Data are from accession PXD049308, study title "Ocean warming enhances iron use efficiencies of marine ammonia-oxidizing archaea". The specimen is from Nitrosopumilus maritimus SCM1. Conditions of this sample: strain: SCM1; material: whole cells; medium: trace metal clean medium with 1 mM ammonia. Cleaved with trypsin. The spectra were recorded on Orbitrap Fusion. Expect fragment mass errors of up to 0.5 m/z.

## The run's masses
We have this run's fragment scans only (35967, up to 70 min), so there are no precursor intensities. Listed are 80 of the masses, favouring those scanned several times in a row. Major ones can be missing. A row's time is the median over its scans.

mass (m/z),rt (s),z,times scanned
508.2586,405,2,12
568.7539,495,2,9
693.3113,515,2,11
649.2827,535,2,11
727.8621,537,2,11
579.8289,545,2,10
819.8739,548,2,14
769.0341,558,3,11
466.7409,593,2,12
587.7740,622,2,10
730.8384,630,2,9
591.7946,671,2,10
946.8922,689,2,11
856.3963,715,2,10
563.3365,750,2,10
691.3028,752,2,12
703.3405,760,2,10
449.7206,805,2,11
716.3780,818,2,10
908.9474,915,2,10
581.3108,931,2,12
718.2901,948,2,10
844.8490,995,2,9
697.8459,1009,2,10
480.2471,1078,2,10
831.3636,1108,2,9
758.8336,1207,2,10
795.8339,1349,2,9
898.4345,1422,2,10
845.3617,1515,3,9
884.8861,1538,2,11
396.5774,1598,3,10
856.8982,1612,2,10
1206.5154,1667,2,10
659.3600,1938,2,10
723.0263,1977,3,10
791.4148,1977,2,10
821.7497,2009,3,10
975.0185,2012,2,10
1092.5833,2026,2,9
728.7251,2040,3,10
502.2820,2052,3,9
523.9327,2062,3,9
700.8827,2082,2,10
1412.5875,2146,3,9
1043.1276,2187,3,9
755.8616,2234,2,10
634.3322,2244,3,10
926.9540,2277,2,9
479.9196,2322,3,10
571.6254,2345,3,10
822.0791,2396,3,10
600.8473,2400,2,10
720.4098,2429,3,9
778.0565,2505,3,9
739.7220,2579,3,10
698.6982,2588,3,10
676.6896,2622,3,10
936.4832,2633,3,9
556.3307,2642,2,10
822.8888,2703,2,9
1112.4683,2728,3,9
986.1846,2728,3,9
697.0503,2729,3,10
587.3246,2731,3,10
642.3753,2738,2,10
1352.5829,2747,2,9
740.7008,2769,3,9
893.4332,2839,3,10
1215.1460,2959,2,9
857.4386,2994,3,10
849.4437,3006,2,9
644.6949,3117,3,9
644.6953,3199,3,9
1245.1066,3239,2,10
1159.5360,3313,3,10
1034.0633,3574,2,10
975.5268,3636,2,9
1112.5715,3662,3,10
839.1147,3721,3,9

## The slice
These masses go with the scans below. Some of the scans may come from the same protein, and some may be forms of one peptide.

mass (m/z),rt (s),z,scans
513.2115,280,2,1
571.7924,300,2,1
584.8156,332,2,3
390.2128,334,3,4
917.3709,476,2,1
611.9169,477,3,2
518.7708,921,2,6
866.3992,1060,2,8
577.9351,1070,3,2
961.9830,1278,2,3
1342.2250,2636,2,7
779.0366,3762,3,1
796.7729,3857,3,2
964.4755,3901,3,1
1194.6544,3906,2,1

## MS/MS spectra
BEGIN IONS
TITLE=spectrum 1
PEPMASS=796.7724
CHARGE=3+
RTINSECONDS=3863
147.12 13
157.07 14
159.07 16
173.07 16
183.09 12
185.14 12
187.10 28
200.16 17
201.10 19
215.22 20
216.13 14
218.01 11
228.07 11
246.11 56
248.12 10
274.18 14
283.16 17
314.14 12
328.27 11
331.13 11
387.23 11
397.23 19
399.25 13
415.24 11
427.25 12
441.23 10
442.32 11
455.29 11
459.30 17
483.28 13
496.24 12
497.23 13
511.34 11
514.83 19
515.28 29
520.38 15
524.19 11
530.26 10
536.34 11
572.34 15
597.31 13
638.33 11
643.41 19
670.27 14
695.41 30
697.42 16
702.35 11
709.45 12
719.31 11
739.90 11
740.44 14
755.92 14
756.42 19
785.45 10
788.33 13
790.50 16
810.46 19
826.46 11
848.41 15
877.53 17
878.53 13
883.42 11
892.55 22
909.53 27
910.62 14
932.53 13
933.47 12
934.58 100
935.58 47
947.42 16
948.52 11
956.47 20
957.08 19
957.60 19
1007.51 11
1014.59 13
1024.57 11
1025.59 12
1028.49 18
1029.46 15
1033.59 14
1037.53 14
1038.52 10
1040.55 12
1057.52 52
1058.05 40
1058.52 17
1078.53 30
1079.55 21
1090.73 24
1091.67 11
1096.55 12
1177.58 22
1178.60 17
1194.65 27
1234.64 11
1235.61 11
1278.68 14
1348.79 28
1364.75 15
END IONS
Best hit: ITPGQTVLVMGGGSGVGSFAIQIAK
Probability: 0.99
Fragment annotation: 934.58 = y9 | 935.58 = y9 iso1 | 1078.53 = y23-H2O(2+) | 1348.79 = y15 | 909.53 = b9 | 1090.73 = y11 | 892.55 = b9-NH3 | 215.22 = b2 | 643.41 = y6 | 201.10 = y2-NH3 | 810.46 = b8 | 756.42 = b17(2+) | 459.30 = y4 | 877.53 = y8 | 200.16 = y2-H2O | 697.42 = b7 | 790.50 = y7 | 572.34 = y5 | 910.62 = b9 iso1 | 740.44 = y16(2+) | 1033.59 = y10 | 497.23 = b5 | 147.12 = y1 | 1040.55 = b10 | 1091.67 = y11 iso1 | 442.32 = y4-NH3 | 1234.64 = y13 | 331.13 = y3

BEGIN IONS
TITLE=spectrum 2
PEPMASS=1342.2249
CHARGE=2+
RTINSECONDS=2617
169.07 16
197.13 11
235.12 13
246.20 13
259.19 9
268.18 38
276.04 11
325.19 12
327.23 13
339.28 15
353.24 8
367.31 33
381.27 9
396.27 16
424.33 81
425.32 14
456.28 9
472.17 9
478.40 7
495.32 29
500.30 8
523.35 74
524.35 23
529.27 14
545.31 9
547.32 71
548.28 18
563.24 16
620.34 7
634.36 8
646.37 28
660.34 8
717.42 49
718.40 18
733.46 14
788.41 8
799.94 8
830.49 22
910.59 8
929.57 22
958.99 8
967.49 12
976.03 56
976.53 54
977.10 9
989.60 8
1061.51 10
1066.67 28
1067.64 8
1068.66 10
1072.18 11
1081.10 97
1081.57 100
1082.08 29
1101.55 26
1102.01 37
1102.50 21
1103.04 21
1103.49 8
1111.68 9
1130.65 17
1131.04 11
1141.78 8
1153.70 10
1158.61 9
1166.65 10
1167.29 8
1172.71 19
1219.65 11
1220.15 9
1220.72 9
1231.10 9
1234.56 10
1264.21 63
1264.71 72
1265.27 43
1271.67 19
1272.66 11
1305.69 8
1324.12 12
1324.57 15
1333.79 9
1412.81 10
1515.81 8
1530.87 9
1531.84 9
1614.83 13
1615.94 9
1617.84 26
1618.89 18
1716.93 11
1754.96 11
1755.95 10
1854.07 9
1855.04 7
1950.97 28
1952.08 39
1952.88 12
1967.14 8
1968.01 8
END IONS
Best hit: GVPVAVPLPHVSGSDVAGDVIAVGEDVK
Probability: 0.99
Fragment annotation: 1081.10 = y22(2+) | 424.33 = b5 | 523.35 = b6 | 547.32 = y5 | 1264.21 = y26(2+) | 976.03 = y20(2+) | 717.42 = y7 | 1952.08 = y20 iso1 | 495.32 = a6 | 1950.97 = y20 | 1066.67 = b11 | 646.37 = y6 | 1101.55 = y11 | 1617.84 = y17 | 524.35 = b6 iso1 | 929.57 = y9 | 830.49 = y8 or b9 | 1172.71 = y12 | 1271.67 = y13 | 718.40 = y7 iso1 | 548.28 = y5 iso1 | 1618.89 = y17 iso1 | 1130.65 = y23(2+) | 396.27 = a5 | 733.46 = b8 | 425.32 = b5 iso1 | 529.27 = y5-H2O | 246.20 = y2 | 325.19 = a4 | 1272.66 = y13 iso1 | 1754.96 = b19 | 1219.65 = b26(2+) | 1716.93 = y18 | 1412.81 = b15 | 1153.70 = b12 | 1755.95 = b19 iso1 | 1530.87 = y16 | 1531.84 = y16 iso1 | 1854.07 = b20 or y19 | 353.24 = b4 | 1967.14 = b21 | 1067.64 = b11 iso1 | 1968.01 = b21 iso1 | 620.34 = b7

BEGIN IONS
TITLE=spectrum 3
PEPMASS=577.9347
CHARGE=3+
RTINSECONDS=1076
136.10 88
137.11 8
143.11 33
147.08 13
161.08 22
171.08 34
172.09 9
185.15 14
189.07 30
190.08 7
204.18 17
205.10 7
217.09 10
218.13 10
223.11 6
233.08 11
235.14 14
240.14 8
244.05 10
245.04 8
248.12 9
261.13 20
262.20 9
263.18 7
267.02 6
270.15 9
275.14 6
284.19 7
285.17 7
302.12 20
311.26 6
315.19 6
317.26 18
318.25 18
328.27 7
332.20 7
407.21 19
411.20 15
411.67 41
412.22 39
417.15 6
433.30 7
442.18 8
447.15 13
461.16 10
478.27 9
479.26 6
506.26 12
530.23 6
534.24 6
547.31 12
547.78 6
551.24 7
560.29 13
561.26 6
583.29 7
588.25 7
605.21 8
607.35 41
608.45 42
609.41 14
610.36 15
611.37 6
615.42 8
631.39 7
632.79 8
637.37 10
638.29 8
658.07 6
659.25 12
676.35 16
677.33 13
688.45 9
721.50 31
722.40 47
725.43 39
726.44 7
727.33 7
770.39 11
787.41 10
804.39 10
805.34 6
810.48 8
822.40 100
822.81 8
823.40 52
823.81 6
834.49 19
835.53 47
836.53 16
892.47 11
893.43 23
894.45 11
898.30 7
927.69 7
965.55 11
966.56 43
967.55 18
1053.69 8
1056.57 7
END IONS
Best hit: AVVYNEYAPDDNYAK
Probability: 0.98
Fragment annotation: 822.40 = y7 | 136.10 = imm(Y) | 411.67 = y7(2+) | 725.43 = y6 | 171.08 = b2 | 143.11 = a2 | 893.43 = y8 | 676.35 = b6 or b12(2+) | 610.36 = y5 | 147.08 = y1 | 659.25 = b6-NH3 | 547.31 = b5 | 894.45 = y8 iso1 | 892.47 = b8-H2O | 218.13 = y2 | 248.12 = y4(2+) | 270.15 = b3 | 478.27 = y4-NH3 | 726.44 = y6 iso1 | 1056.57 = y9 | 433.30 = b4 | 611.37 = y5 iso1

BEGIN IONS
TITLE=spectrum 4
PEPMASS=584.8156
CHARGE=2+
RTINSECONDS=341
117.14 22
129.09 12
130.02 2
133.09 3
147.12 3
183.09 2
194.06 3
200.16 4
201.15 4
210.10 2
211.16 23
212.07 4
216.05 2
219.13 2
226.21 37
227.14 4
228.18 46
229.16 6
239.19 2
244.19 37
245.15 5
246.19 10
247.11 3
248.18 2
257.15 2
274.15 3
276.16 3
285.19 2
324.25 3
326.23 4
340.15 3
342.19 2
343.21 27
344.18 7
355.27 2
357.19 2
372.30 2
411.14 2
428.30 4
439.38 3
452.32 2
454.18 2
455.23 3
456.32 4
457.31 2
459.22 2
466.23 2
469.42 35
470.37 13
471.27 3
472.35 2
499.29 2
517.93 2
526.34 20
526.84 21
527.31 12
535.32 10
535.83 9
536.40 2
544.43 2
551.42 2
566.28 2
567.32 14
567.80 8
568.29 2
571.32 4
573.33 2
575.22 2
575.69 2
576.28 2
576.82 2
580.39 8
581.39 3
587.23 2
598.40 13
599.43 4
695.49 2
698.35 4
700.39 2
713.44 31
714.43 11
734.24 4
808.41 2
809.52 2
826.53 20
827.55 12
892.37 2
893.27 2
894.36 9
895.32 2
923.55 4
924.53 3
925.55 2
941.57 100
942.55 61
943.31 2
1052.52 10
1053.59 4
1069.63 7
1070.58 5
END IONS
Best hit: VQDIDEPKPK
Probability: 0.99
Fragment annotation: 941.57 = y8 | 942.55 = y8 iso1 | 228.18 = b2 | 244.19 = y2 | 226.21 = y2-H2O | 469.42 = y4 | 713.44 = y6 | 343.21 = b3 | 211.16 = b2-NH3 | 826.53 = y7 | 526.34 = y9-H2O(2+) | 598.40 = y5 | 470.37 = y4 iso1 | 129.09 = y1-H2O | 827.55 = y7 iso1 | 714.43 = y6 iso1 | 1052.52 = y9-NH3 | 535.32 = y9(2+) | 580.39 = y5-H2O | 1069.63 = y9 | 1070.58 = y9 iso1 | 456.32 = b4 | 599.43 = y5 iso1 | 923.55 = y8-H2O | 200.16 = a2 | 428.30 = a4 | 1053.59 = y9-NH3 iso1 | 326.23 = b3-NH3 | 571.32 = b5 | 439.38 = b4-NH3 | 147.12 = y1 | 372.30 = y3 | 808.41 = y7-H2O | 700.39 = b6 | 457.31 = b4 iso1

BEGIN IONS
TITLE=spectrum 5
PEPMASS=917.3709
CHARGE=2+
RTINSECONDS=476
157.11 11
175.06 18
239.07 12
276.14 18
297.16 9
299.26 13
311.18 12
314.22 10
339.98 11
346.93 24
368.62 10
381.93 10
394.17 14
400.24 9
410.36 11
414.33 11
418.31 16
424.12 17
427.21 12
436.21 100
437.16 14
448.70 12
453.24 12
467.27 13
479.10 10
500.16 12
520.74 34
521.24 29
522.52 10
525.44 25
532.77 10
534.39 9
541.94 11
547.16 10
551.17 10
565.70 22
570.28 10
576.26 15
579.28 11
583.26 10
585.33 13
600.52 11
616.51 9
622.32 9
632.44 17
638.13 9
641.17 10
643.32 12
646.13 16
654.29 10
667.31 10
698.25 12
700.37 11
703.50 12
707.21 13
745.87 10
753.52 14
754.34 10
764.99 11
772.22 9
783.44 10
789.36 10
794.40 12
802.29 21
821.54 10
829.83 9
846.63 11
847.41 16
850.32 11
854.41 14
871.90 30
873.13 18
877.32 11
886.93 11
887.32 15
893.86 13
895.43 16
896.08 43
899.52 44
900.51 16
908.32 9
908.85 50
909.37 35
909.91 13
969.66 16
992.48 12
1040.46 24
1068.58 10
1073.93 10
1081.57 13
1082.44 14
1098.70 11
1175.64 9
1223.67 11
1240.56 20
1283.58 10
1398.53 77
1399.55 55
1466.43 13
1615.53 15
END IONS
Best hit: VC(cam)SAC(cam)TDGREFDC(cam)TR
Probability: 0.99
Fragment annotation: 436.21 = y3 | 1398.53 = b12 | 1399.55 = b12 iso1 | 520.74 = y8(2+) | 1040.46 = y8 | 175.06 = y1 | 276.14 = y2 | 437.16 = y3 iso1 | 794.40 = b7 | 698.25 = y5 | 157.11 = y1-H2O | 1283.58 = b11 | 551.17 = y4 | 400.24 = b4-H2O | 908.32 = precursor-H2O(2+)

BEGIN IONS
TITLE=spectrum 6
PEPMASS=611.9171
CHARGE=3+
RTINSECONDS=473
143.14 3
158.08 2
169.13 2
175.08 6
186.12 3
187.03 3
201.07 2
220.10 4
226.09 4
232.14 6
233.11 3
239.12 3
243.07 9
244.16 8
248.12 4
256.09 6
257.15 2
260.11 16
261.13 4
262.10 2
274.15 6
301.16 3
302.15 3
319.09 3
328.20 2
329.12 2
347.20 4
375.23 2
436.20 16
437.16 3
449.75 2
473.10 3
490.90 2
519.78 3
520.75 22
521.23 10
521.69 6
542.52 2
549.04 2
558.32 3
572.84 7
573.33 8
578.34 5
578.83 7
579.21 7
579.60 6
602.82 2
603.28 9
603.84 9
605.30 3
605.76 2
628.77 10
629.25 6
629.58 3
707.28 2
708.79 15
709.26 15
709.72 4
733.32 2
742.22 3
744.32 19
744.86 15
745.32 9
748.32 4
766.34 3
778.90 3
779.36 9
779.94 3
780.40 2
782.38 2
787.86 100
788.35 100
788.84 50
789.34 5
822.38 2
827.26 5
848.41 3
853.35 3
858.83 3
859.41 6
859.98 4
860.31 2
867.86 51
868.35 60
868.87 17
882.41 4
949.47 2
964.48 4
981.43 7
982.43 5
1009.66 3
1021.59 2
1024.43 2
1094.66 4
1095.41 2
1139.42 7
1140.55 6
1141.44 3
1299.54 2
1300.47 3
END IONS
Same neutral mass as scan 5, at another charge and at about the same time. Recurring here: that scan's y1, y3 and y8(2+).
Best hit: VC(cam)SAC(cam)TDGREFDC(cam)TR
Probability: 0.99
Fragment annotation: 787.86 = y13(2+) | 867.86 = y14(2+) | 520.75 = y8(2+) | 744.32 = y12(2+) | 436.20 = y3 | 260.11 = b2 | 708.79 = y11(2+) | 628.77 = y10(2+) | 243.07 = b2-NH3 | 232.14 = a2 | 175.08 = y1 | 827.26 = y6 | 347.20 = b3 | 437.16 = y3 iso1

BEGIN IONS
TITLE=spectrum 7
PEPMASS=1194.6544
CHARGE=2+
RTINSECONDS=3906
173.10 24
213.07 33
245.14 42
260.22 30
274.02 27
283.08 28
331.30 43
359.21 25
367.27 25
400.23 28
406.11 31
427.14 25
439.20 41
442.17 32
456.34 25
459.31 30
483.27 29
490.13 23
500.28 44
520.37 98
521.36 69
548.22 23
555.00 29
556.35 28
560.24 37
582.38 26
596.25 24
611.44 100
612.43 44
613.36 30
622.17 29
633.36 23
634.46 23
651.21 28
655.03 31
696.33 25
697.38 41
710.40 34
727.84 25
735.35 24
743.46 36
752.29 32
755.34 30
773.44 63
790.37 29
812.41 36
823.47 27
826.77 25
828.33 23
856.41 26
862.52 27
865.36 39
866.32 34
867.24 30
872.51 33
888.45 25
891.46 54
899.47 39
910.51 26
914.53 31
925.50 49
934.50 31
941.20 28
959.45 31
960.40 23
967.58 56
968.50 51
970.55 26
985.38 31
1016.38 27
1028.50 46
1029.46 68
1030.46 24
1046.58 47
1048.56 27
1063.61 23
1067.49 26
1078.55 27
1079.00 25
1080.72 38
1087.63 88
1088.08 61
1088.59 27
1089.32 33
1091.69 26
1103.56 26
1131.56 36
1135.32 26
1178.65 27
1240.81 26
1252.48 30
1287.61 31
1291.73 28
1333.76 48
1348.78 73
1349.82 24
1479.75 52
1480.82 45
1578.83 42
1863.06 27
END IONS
Same neutral mass as scan 1, in a different charge state. Recurring here: that scan's b7, y3, y4, y9 and y15.
Best hit: ITPGQTVLVMGGGSGVGSFAIQIAK
Probability: 0.90
Fragment annotation: 1087.63 = y23(2+) | 1348.78 = y15 | 891.46 = b9-H2O | 1479.75 = y16 | 1480.82 = y16 iso1 | 331.30 = y3 | 1578.83 = y17 | 697.38 = b7 | 934.50 = y9 | 459.31 = y4 | 790.37 = y7 or y17(2+) | 1291.73 = y14 | 1078.55 = y23-H2O(2+) | 1349.82 = y15 iso1

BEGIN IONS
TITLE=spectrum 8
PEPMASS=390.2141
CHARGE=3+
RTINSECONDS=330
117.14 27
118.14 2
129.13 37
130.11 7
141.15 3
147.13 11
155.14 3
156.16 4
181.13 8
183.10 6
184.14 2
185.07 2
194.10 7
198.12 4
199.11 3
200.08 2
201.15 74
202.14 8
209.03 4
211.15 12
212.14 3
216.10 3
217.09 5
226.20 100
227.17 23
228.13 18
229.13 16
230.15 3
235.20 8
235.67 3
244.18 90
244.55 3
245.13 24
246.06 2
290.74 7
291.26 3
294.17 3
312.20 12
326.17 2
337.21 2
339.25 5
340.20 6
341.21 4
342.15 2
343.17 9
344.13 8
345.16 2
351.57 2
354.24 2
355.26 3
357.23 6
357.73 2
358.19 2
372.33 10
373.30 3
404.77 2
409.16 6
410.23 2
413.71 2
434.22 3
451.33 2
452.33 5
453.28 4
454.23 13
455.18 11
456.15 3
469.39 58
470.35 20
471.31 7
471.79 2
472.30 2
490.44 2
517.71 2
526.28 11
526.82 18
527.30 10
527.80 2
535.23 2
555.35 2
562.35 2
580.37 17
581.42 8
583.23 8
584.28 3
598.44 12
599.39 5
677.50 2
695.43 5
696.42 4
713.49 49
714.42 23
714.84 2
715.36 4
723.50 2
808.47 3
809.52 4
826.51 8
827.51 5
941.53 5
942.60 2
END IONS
Same neutral mass as scan 4, in a different charge state and at about the same time. Recurring here: that scan's y1, y2, y3, y4, y5, y6, y7 and y8.
Best hit: VQDIDEPKPK
Probability: 0.99
Fragment annotation: 226.20 = y2-H2O | 244.18 = y2 | 469.39 = y4 | 713.49 = y6 | 129.13 = y1-H2O | 714.42 = y6 iso1 | 470.35 = y4 iso1 | 580.37 = y5-H2O | 454.23 = b8-H2O(2+) | 598.44 = y5 | 211.15 = b2-NH3 | 526.28 = y9-H2O(2+) | 147.13 = y1 | 372.33 = y3 | 343.17 = b3 | 235.20 = y4(2+) | 826.51 = y7 | 581.42 = y5-H2O iso1 | 941.53 = y8 | 599.39 = y5 iso1 | 827.51 = y7 iso1 | 452.33 = y4-NH3 | 355.26 = y3-NH3 | 373.30 = y3 iso1 | 451.33 = y4-H2O | 326.17 = b3-NH3 | 942.60 = y8 iso1

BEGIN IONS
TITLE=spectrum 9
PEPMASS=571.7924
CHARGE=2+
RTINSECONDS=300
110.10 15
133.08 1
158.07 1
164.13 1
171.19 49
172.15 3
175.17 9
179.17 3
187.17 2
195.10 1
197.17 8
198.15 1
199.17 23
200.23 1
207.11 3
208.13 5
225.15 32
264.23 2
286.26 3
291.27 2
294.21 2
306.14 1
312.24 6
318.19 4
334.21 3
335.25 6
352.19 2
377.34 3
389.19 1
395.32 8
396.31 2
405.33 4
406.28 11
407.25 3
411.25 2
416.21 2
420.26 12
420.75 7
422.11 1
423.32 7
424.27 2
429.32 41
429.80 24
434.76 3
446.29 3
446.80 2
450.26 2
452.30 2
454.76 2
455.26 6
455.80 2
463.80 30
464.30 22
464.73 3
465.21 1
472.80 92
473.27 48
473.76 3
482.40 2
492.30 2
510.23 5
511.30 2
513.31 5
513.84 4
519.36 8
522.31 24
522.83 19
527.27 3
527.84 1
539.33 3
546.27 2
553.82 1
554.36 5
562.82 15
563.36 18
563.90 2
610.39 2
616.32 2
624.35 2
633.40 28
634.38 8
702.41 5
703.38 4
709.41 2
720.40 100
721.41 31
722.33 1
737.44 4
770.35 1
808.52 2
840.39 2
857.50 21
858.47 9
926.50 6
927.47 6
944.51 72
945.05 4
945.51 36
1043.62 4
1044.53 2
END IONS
Best hit: VVSHSNLAC(cam)R
Probability: 0.99
Fragment annotation: 720.40 = y6 | 472.80 = y8(2+) | 944.51 = y8 | 171.19 = a2 | 429.32 = y7(2+) | 721.41 = y6 iso1 | 463.80 = y8-H2O(2+) | 633.40 = y5 | 522.31 = y9(2+) | 199.17 = b2 | 857.50 = y7 | 562.82 = precursor-H2O(2+) | 110.10 = imm(H) | 420.26 = y7-H2O(2+) | 406.28 = y3 | 175.17 = y1 | 858.47 = y7 iso1 | 519.36 = y4 | 634.38 = y5 iso1 | 395.32 = a4 | 423.32 = b4 | 335.25 = y2 | 926.50 = y8-H2O | 702.41 = y6-H2O | 510.23 = b5 | 318.19 = y2-NH3 | 405.33 = b4-H2O | 1043.62 = y9 | 737.44 = b7 | 286.26 = b3 | 407.25 = y3 iso1 | 624.35 = b6 | 808.52 = b8 | 1044.53 = y9 iso1 | 492.30 = b5-H2O | 511.30 = b5 iso1 | 616.32 = y5-NH3 | 424.27 = b4 iso1

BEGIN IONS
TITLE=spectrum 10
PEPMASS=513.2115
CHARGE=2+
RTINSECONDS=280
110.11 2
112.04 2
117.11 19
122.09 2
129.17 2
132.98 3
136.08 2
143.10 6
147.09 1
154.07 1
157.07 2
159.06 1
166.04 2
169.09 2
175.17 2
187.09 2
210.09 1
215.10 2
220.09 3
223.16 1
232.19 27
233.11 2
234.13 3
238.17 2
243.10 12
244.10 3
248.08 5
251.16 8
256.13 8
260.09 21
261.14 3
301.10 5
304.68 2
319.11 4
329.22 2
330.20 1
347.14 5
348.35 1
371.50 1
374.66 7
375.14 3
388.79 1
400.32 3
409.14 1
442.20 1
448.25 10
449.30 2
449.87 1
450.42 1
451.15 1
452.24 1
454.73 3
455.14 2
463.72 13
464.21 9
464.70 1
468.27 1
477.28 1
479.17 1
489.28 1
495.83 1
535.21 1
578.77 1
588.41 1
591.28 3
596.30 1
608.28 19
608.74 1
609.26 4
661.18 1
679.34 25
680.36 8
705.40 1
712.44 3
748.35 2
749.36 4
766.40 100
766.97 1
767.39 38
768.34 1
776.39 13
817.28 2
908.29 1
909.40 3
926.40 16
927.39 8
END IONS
Compared with scan 6, the neutral mass is about 808.32 Da lighter. Shared peaks include that scan's b2 and y1. Moved by the same mass, divided by the ion's charge: scan 6's y11(2+) to 304.68 (y5(2+) here), y14(2+) to 463.72 (y8(2+) here).
Best hit: VC(cam)SAC(cam)TDGR
Probability: 0.99
Fragment annotation: 766.40 = y7 | 232.19 = y2 or a2 | 679.34 = y6 or b6 | 260.09 = b2 | 608.28 = y5 | 926.40 = y8 | 463.72 = y8(2+) | 776.39 = b7-H2O | 243.10 = b2-NH3 | 448.25 = y4 | 927.39 = y8 iso1 | 749.36 = y7-NH3 | 319.11 = a3 | 400.32 = b4-H2O | 909.40 = y8-NH3 | 591.28 = y5-NH3 | 449.30 = y4 iso1 | 748.35 = y7-H2O | 157.07 = y1-H2O | 175.17 = y1 | 304.68 = y5(2+) | 215.10 = y2-NH3

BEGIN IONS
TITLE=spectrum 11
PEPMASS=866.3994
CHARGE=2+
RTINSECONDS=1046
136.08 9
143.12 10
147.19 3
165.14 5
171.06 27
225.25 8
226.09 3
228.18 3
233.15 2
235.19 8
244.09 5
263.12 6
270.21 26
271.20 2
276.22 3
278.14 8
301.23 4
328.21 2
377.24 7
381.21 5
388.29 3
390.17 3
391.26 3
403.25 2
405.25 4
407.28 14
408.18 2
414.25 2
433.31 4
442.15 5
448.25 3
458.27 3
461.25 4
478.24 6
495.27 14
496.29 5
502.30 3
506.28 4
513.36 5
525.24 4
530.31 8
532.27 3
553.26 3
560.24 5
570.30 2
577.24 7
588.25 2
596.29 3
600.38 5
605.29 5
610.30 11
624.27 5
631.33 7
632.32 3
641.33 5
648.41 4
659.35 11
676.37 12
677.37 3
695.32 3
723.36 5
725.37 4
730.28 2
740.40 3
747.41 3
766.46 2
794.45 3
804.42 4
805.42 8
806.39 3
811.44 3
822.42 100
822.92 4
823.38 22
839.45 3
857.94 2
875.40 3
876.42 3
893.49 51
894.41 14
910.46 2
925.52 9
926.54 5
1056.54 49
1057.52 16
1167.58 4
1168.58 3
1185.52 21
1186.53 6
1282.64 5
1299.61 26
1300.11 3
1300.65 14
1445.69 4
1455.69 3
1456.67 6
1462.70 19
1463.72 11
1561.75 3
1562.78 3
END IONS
The same neutral mass as scan 3, at another charge and at about the same time. Recurring here: that scan's b3, b4, y1, y5, y6, y7, y8 and y9.
Best hit: AVVYNEYAPDDNYAK
Probability: 0.99
Fragment annotation: 822.42 = y7 | 893.49 = y8 | 1056.54 = y9 | 171.06 = b2 | 270.21 = b3 | 1299.61 = y11 | 1185.52 = y10 | 1462.70 = y12 | 1057.52 = y9 iso1 | 495.27 = y4 | 894.41 = y8 iso1 | 676.37 = b6 | 1463.72 = y12 iso1 | 659.35 = b6-NH3 | 610.30 = y5 | 143.12 = a2 | 136.08 = imm(Y) | 530.31 = b5-NH3 | 805.42 = y7-NH3 | 1186.53 = y10 iso1 | 478.24 = y4-NH3 | 381.21 = y3 | 1282.64 = y11-NH3 | 496.29 = y4 iso1 | 725.37 = y6 | 1167.58 = y10-H2O | 433.31 = b4 | 648.41 = a6 | 1445.69 = y12-NH3 | 405.25 = a4 | 804.42 = y7-H2O | 1561.75 = y13 | 839.45 = b7 | 677.37 = b6 iso1 | 875.40 = y8-H2O | 811.44 = a7 | 147.19 = y1 | 806.39 = y7-NH3 iso1 | 1562.78 = y13 iso1 | 910.46 = b8

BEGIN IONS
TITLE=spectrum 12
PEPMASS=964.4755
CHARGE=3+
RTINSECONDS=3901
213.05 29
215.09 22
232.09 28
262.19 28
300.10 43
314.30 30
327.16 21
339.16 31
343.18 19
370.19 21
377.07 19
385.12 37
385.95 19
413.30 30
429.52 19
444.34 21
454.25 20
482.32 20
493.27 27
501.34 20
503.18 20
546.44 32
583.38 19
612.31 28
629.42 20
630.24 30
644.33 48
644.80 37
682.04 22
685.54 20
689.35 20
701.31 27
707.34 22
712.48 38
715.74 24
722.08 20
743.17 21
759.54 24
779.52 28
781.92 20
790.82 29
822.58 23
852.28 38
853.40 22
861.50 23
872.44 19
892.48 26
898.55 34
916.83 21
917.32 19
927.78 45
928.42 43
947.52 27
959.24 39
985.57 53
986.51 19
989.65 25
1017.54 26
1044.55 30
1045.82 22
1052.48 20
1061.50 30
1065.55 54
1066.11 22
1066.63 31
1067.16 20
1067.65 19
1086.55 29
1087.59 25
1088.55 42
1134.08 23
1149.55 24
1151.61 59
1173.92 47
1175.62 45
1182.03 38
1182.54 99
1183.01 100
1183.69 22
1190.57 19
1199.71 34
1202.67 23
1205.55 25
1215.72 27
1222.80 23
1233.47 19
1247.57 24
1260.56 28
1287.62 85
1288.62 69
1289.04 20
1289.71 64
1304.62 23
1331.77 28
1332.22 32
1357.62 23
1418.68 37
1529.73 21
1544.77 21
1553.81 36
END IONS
Best hit: IPDGVSYEDAAAASMTILTSWHMLVGR
Probability: 0.99
Fragment annotation: 985.57 = y8 | 852.28 = y15(2+) | 712.48 = y6 | 1199.71 = y10 | 898.55 = y7 | 1086.55 = y9 | 1260.56 = b13 | 232.09 = y2 | 1215.72 = b23-H2O(2+) | 493.27 = y8(2+) | 1205.55 = y22(2+) | 1087.59 = y9 iso1 | 861.50 = b8 | 215.09 = y2-NH3 | 444.34 = y4 | 1544.77 = y13 | 482.32 = b5 | 986.51 = y8 iso1

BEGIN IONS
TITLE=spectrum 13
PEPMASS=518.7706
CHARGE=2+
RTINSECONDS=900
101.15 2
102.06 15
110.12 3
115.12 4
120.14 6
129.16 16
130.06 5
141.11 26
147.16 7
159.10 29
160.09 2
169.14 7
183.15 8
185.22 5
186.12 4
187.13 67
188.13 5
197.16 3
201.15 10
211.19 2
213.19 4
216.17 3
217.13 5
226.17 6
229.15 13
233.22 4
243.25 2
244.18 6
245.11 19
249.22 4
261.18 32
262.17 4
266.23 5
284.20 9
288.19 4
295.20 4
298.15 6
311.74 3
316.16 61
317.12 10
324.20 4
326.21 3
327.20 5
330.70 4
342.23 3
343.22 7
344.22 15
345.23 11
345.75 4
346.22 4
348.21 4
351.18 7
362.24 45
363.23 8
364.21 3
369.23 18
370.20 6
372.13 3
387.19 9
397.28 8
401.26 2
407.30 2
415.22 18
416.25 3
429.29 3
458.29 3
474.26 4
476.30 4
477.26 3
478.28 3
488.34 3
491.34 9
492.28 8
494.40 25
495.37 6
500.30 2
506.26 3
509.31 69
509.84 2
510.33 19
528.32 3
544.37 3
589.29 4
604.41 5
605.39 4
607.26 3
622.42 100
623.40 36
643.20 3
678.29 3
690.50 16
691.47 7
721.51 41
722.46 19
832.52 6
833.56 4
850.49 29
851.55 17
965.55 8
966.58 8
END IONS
Best hit: ADEVIFTNK
Probability: 0.99
Fragment annotation: 622.42 = y5 | 509.31 = y4 | 187.13 = b2 | 316.16 = b3 | 362.24 = y3 | 721.51 = y6 | 623.40 = y5 iso1 | 261.18 = y2 | 159.10 = a2 | 850.49 = y7 | 722.46 = y6 iso1 | 415.22 = b4 | 851.55 = y7 iso1 | 129.16 = y1-H2O | 344.22 = y3-H2O | 387.19 = a4 | 491.34 = y4-H2O | 363.23 = y3 iso1 | 965.55 = y8 | 397.28 = b4-H2O | 169.14 = b2-H2O | 147.16 = y1 | 298.15 = b3-H2O | 244.18 = y2-NH3 | 120.14 = imm(F) | 832.52 = y7-H2O | 604.41 = y5-H2O | 288.19 = a3 | 416.25 = b4 iso1 | 528.32 = b5

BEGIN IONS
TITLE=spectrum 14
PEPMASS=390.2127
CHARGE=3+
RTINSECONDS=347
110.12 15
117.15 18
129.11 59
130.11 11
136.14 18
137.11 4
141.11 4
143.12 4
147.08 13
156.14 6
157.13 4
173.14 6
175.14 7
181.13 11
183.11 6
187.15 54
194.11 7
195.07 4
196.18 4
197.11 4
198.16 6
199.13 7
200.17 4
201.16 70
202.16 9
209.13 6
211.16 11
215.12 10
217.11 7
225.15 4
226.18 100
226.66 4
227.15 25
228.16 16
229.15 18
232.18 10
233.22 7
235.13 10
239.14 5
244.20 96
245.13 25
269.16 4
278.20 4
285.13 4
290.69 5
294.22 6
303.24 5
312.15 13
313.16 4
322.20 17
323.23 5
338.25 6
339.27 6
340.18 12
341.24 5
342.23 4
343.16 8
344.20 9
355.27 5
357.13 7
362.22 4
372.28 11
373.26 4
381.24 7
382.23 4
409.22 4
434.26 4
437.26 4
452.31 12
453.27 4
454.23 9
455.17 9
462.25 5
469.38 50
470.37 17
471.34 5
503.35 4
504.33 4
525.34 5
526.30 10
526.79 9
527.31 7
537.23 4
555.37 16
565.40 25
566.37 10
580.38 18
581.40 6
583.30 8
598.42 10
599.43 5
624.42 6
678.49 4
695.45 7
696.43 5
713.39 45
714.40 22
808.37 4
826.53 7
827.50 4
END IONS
Same neutral mass as scan 4, at another charge and at about the same time. Shared peaks include that scan's b3, y1, y2, y3, y4, y5, y6 and y7.
Best hit: VQDIDEPKPK
Probability: 0.99
Fragment annotation: 226.18 = y2-H2O | 244.20 = y2 | 129.11 = y1-H2O | 469.38 = y4 | 713.39 = y6 | 714.40 = y6 iso1 | 580.38 = y5-H2O | 470.37 = y4 iso1 | 147.08 = y1 | 452.31 = y4-NH3 | 372.28 = y3 | 211.16 = b2-NH3 | 598.42 = y5 | 526.30 = y9-H2O(2+) | 235.13 = y4(2+) | 454.23 = b8-H2O(2+) | 343.16 = b3 | 826.53 = y7 | 581.40 = y5-H2O iso1 | 355.27 = y3-NH3 | 453.27 = y4-NH3 iso1 | 827.50 = y7 iso1

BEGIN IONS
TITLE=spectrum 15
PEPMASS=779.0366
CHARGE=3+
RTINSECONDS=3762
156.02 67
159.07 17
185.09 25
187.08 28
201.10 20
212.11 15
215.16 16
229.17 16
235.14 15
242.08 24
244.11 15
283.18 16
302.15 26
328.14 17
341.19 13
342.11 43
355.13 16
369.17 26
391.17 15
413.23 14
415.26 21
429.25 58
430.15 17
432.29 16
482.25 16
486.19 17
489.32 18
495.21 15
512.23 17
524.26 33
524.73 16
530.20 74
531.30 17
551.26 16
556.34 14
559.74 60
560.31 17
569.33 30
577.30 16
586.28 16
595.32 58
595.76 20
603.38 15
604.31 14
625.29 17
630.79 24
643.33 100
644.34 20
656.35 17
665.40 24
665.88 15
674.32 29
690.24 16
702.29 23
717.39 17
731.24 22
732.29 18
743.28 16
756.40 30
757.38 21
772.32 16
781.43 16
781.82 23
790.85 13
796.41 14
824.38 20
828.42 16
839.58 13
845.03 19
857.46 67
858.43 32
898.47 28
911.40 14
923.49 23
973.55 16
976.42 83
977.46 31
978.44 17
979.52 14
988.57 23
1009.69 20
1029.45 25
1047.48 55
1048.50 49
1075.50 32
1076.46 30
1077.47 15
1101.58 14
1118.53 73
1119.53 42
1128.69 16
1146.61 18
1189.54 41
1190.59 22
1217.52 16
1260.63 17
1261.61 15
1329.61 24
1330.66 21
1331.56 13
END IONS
Against scan 12, the neutral mass is about 556.32 Da lighter. Shared peaks include scan 12's b5 and b13. Moved by the same mass: that scan's y6 to 156.02 (y1 here), y7 to 342.11 (y2 here), y8 to 429.25 (y3 here), y9 to 530.20 (y4 here), y10 to 643.33 (y5 here).
Best hit: IPDGVSYEDAAAASMTILTSWH
Probability: 0.95
Fragment annotation: 643.33 = y5 | 976.42 = b9 | 530.20 = y4 | 1118.53 = b11 | 857.46 = y7 | 156.02 = y1 | 559.74 = b11(2+) | 595.32 = b12(2+) | 429.25 = y3 | 1047.48 = b10 | 342.11 = y2 | 1119.53 = b11 iso1 | 1189.54 = b12 | 524.26 = b10(2+) | 1075.50 = y9 | 858.43 = y7 iso1 | 977.46 = b9 iso1 | 569.33 = b6 | 756.40 = y6 | 674.32 = b14(2+) | 1029.45 = b10-H2O | 1329.61 = b14-H2O | 630.79 = b13(2+) | 988.57 = y8 or b20-H2O(2+) | 1190.59 = b12 iso1 | 1330.66 = b14-H2O iso1 | 644.34 = y5 iso1 | 1146.61 = y10 | 159.07 = imm(W) | 512.23 = y4-H2O | 430.15 = y3 iso1 | 1260.63 = b13 | 625.29 = y5-H2O | 531.30 = y4 iso1 | 586.28 = b12-H2O(2+) | 482.25 = b5 | 1217.52 = y11 | 1261.61 = b13 iso1 | 790.85 = b16(2+)

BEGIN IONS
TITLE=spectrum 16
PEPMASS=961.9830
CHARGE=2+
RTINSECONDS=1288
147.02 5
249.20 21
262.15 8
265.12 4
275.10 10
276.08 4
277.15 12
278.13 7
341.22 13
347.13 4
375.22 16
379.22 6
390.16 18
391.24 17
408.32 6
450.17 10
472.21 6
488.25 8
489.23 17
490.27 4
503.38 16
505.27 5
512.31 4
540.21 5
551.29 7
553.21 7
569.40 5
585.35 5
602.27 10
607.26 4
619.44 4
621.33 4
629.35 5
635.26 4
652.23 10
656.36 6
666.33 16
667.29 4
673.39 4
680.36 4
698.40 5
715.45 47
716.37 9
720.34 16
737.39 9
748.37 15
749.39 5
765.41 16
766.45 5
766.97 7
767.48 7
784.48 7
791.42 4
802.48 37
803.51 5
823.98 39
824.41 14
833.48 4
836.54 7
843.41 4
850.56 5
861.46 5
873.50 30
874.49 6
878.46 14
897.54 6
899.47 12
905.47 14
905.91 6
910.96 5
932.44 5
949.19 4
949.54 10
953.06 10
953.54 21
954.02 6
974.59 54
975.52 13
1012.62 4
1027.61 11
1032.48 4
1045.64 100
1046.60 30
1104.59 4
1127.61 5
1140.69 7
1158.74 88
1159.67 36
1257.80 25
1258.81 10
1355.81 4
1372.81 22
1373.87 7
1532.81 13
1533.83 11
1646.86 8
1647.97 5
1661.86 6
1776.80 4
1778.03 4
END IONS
Best hit: LYNC(cam)DVIATASPDKLDK
Probability: 0.99
Fragment annotation: 1045.64 = y10 | 1158.74 = y11 | 974.59 = y9 | 715.45 = y6 | 823.98 = y15(2+) | 802.48 = y7 | 1159.67 = y11 iso1 | 1046.60 = y10 iso1 | 873.50 = y8 | 1257.80 = y12 | 1372.81 = y13 | 249.20 = a2 | 391.24 = b3 | 375.22 = y3 | 503.38 = y4 | 765.41 = b6 | 666.33 = b5 | 748.37 = b6-NH3 | 905.47 = y16(2+) | 878.46 = b7 | 1532.81 = y14 | 975.52 = y9 iso1 | 277.15 = b2 | 1027.61 = y10-H2O | 1533.83 = y14 iso1 | 953.06 = precursor-H2O(2+) | 1258.81 = y12 iso1 | 949.54 = b8 | 716.37 = y6 iso1 | 737.39 = a6 | 1646.86 = y15 | 262.15 = y2 | 551.29 = b4 | 766.97 = y14(2+) | 1373.87 = y13 iso1 | 784.48 = y7-H2O | 1140.69 = y11-H2O | 874.49 = y8 iso1 | 1661.86 = b15 | 698.40 = y6-NH3 | 1647.97 = y15 iso1 | 932.44 = b8-NH3 | 766.45 = b6 iso1 | 861.46 = b7-NH3 | 850.56 = a7 | 803.51 = y7 iso1 | 749.39 = b6-NH3 iso1 | 1104.59 = b10-NH3 | 1776.80 = b16 | 1355.81 = y13-NH3 | 667.29 = b5 iso1 | 1032.48 = b9-H2O

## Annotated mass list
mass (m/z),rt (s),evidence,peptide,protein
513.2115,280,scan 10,VC(cam)SAC(cam)TDGR,Alcohol dehydrogenase zinc-binding domain protein (A9A640)
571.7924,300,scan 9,VVSHSNLAC(cam)R,Alcohol dehydrogenase zinc-binding domain protein (A9A640)
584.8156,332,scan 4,VQDIDEPKPK,Alcohol dehydrogenase zinc-binding domain protein (A9A640)
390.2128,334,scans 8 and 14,VQDIDEPKPK,Alcohol dehydrogenase zinc-binding domain protein (A9A640)
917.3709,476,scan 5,VC(cam)SAC(cam)TDGREFDC(cam)TR,Alcohol dehydrogenase zinc-binding domain protein (A9A640)
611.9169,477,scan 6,VC(cam)SAC(cam)TDGREFDC(cam)TR,Alcohol dehydrogenase zinc-binding domain protein (A9A640)
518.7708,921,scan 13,ADEVIFTNK,Alcohol dehydrogenase zinc-binding domain protein (A9A640)
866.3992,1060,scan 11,AVVYNEYAPDDNYAK,Alcohol dehydrogenase zinc-binding domain protein (A9A640)
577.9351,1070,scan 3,AVVYNEYAPDDNYAK,Alcohol dehydrogenase zinc-binding domain protein (A9A640)
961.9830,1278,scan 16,LYNC(cam)DVIATASPDKLDK,Alcohol dehydrogenase zinc-binding domain protein (A9A640)
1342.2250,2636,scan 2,GVPVAVPLPHVSGSDVAGDVIAVGEDVK,Alcohol dehydrogenase zinc-binding domain protein (A9A640)
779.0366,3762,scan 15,IPDGVSYEDAAAASMTILTSWH,Alcohol dehydrogenase zinc-binding domain protein (A9A640)
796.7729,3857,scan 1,ITPGQTVLVMGGGSGVGSFAIQIAK,Alcohol dehydrogenase zinc-binding domain protein (A9A640)
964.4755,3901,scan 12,IPDGVSYEDAAAASMTILTSWHMLVGR,Alcohol dehydrogenase zinc-binding domain protein (A9A640)
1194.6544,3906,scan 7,ITPGQTVLVMGGGSGVGSFAIQIAK,Alcohol dehydrogenase zinc-binding domain protein (A9A640)

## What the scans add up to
- Scans 1, 2, 3, 4, 5, 6, 7, 8, 9, 10, 11, 12, 13, 14, 15 and 16: 11 peptides of Alcohol dehydrogenase zinc-binding domain protein (Nmar_1622, A9A640). These scans cover residues 3-17, 21-39, 53-80, 88-112, 141-167 and 170-211 of its 358 residues.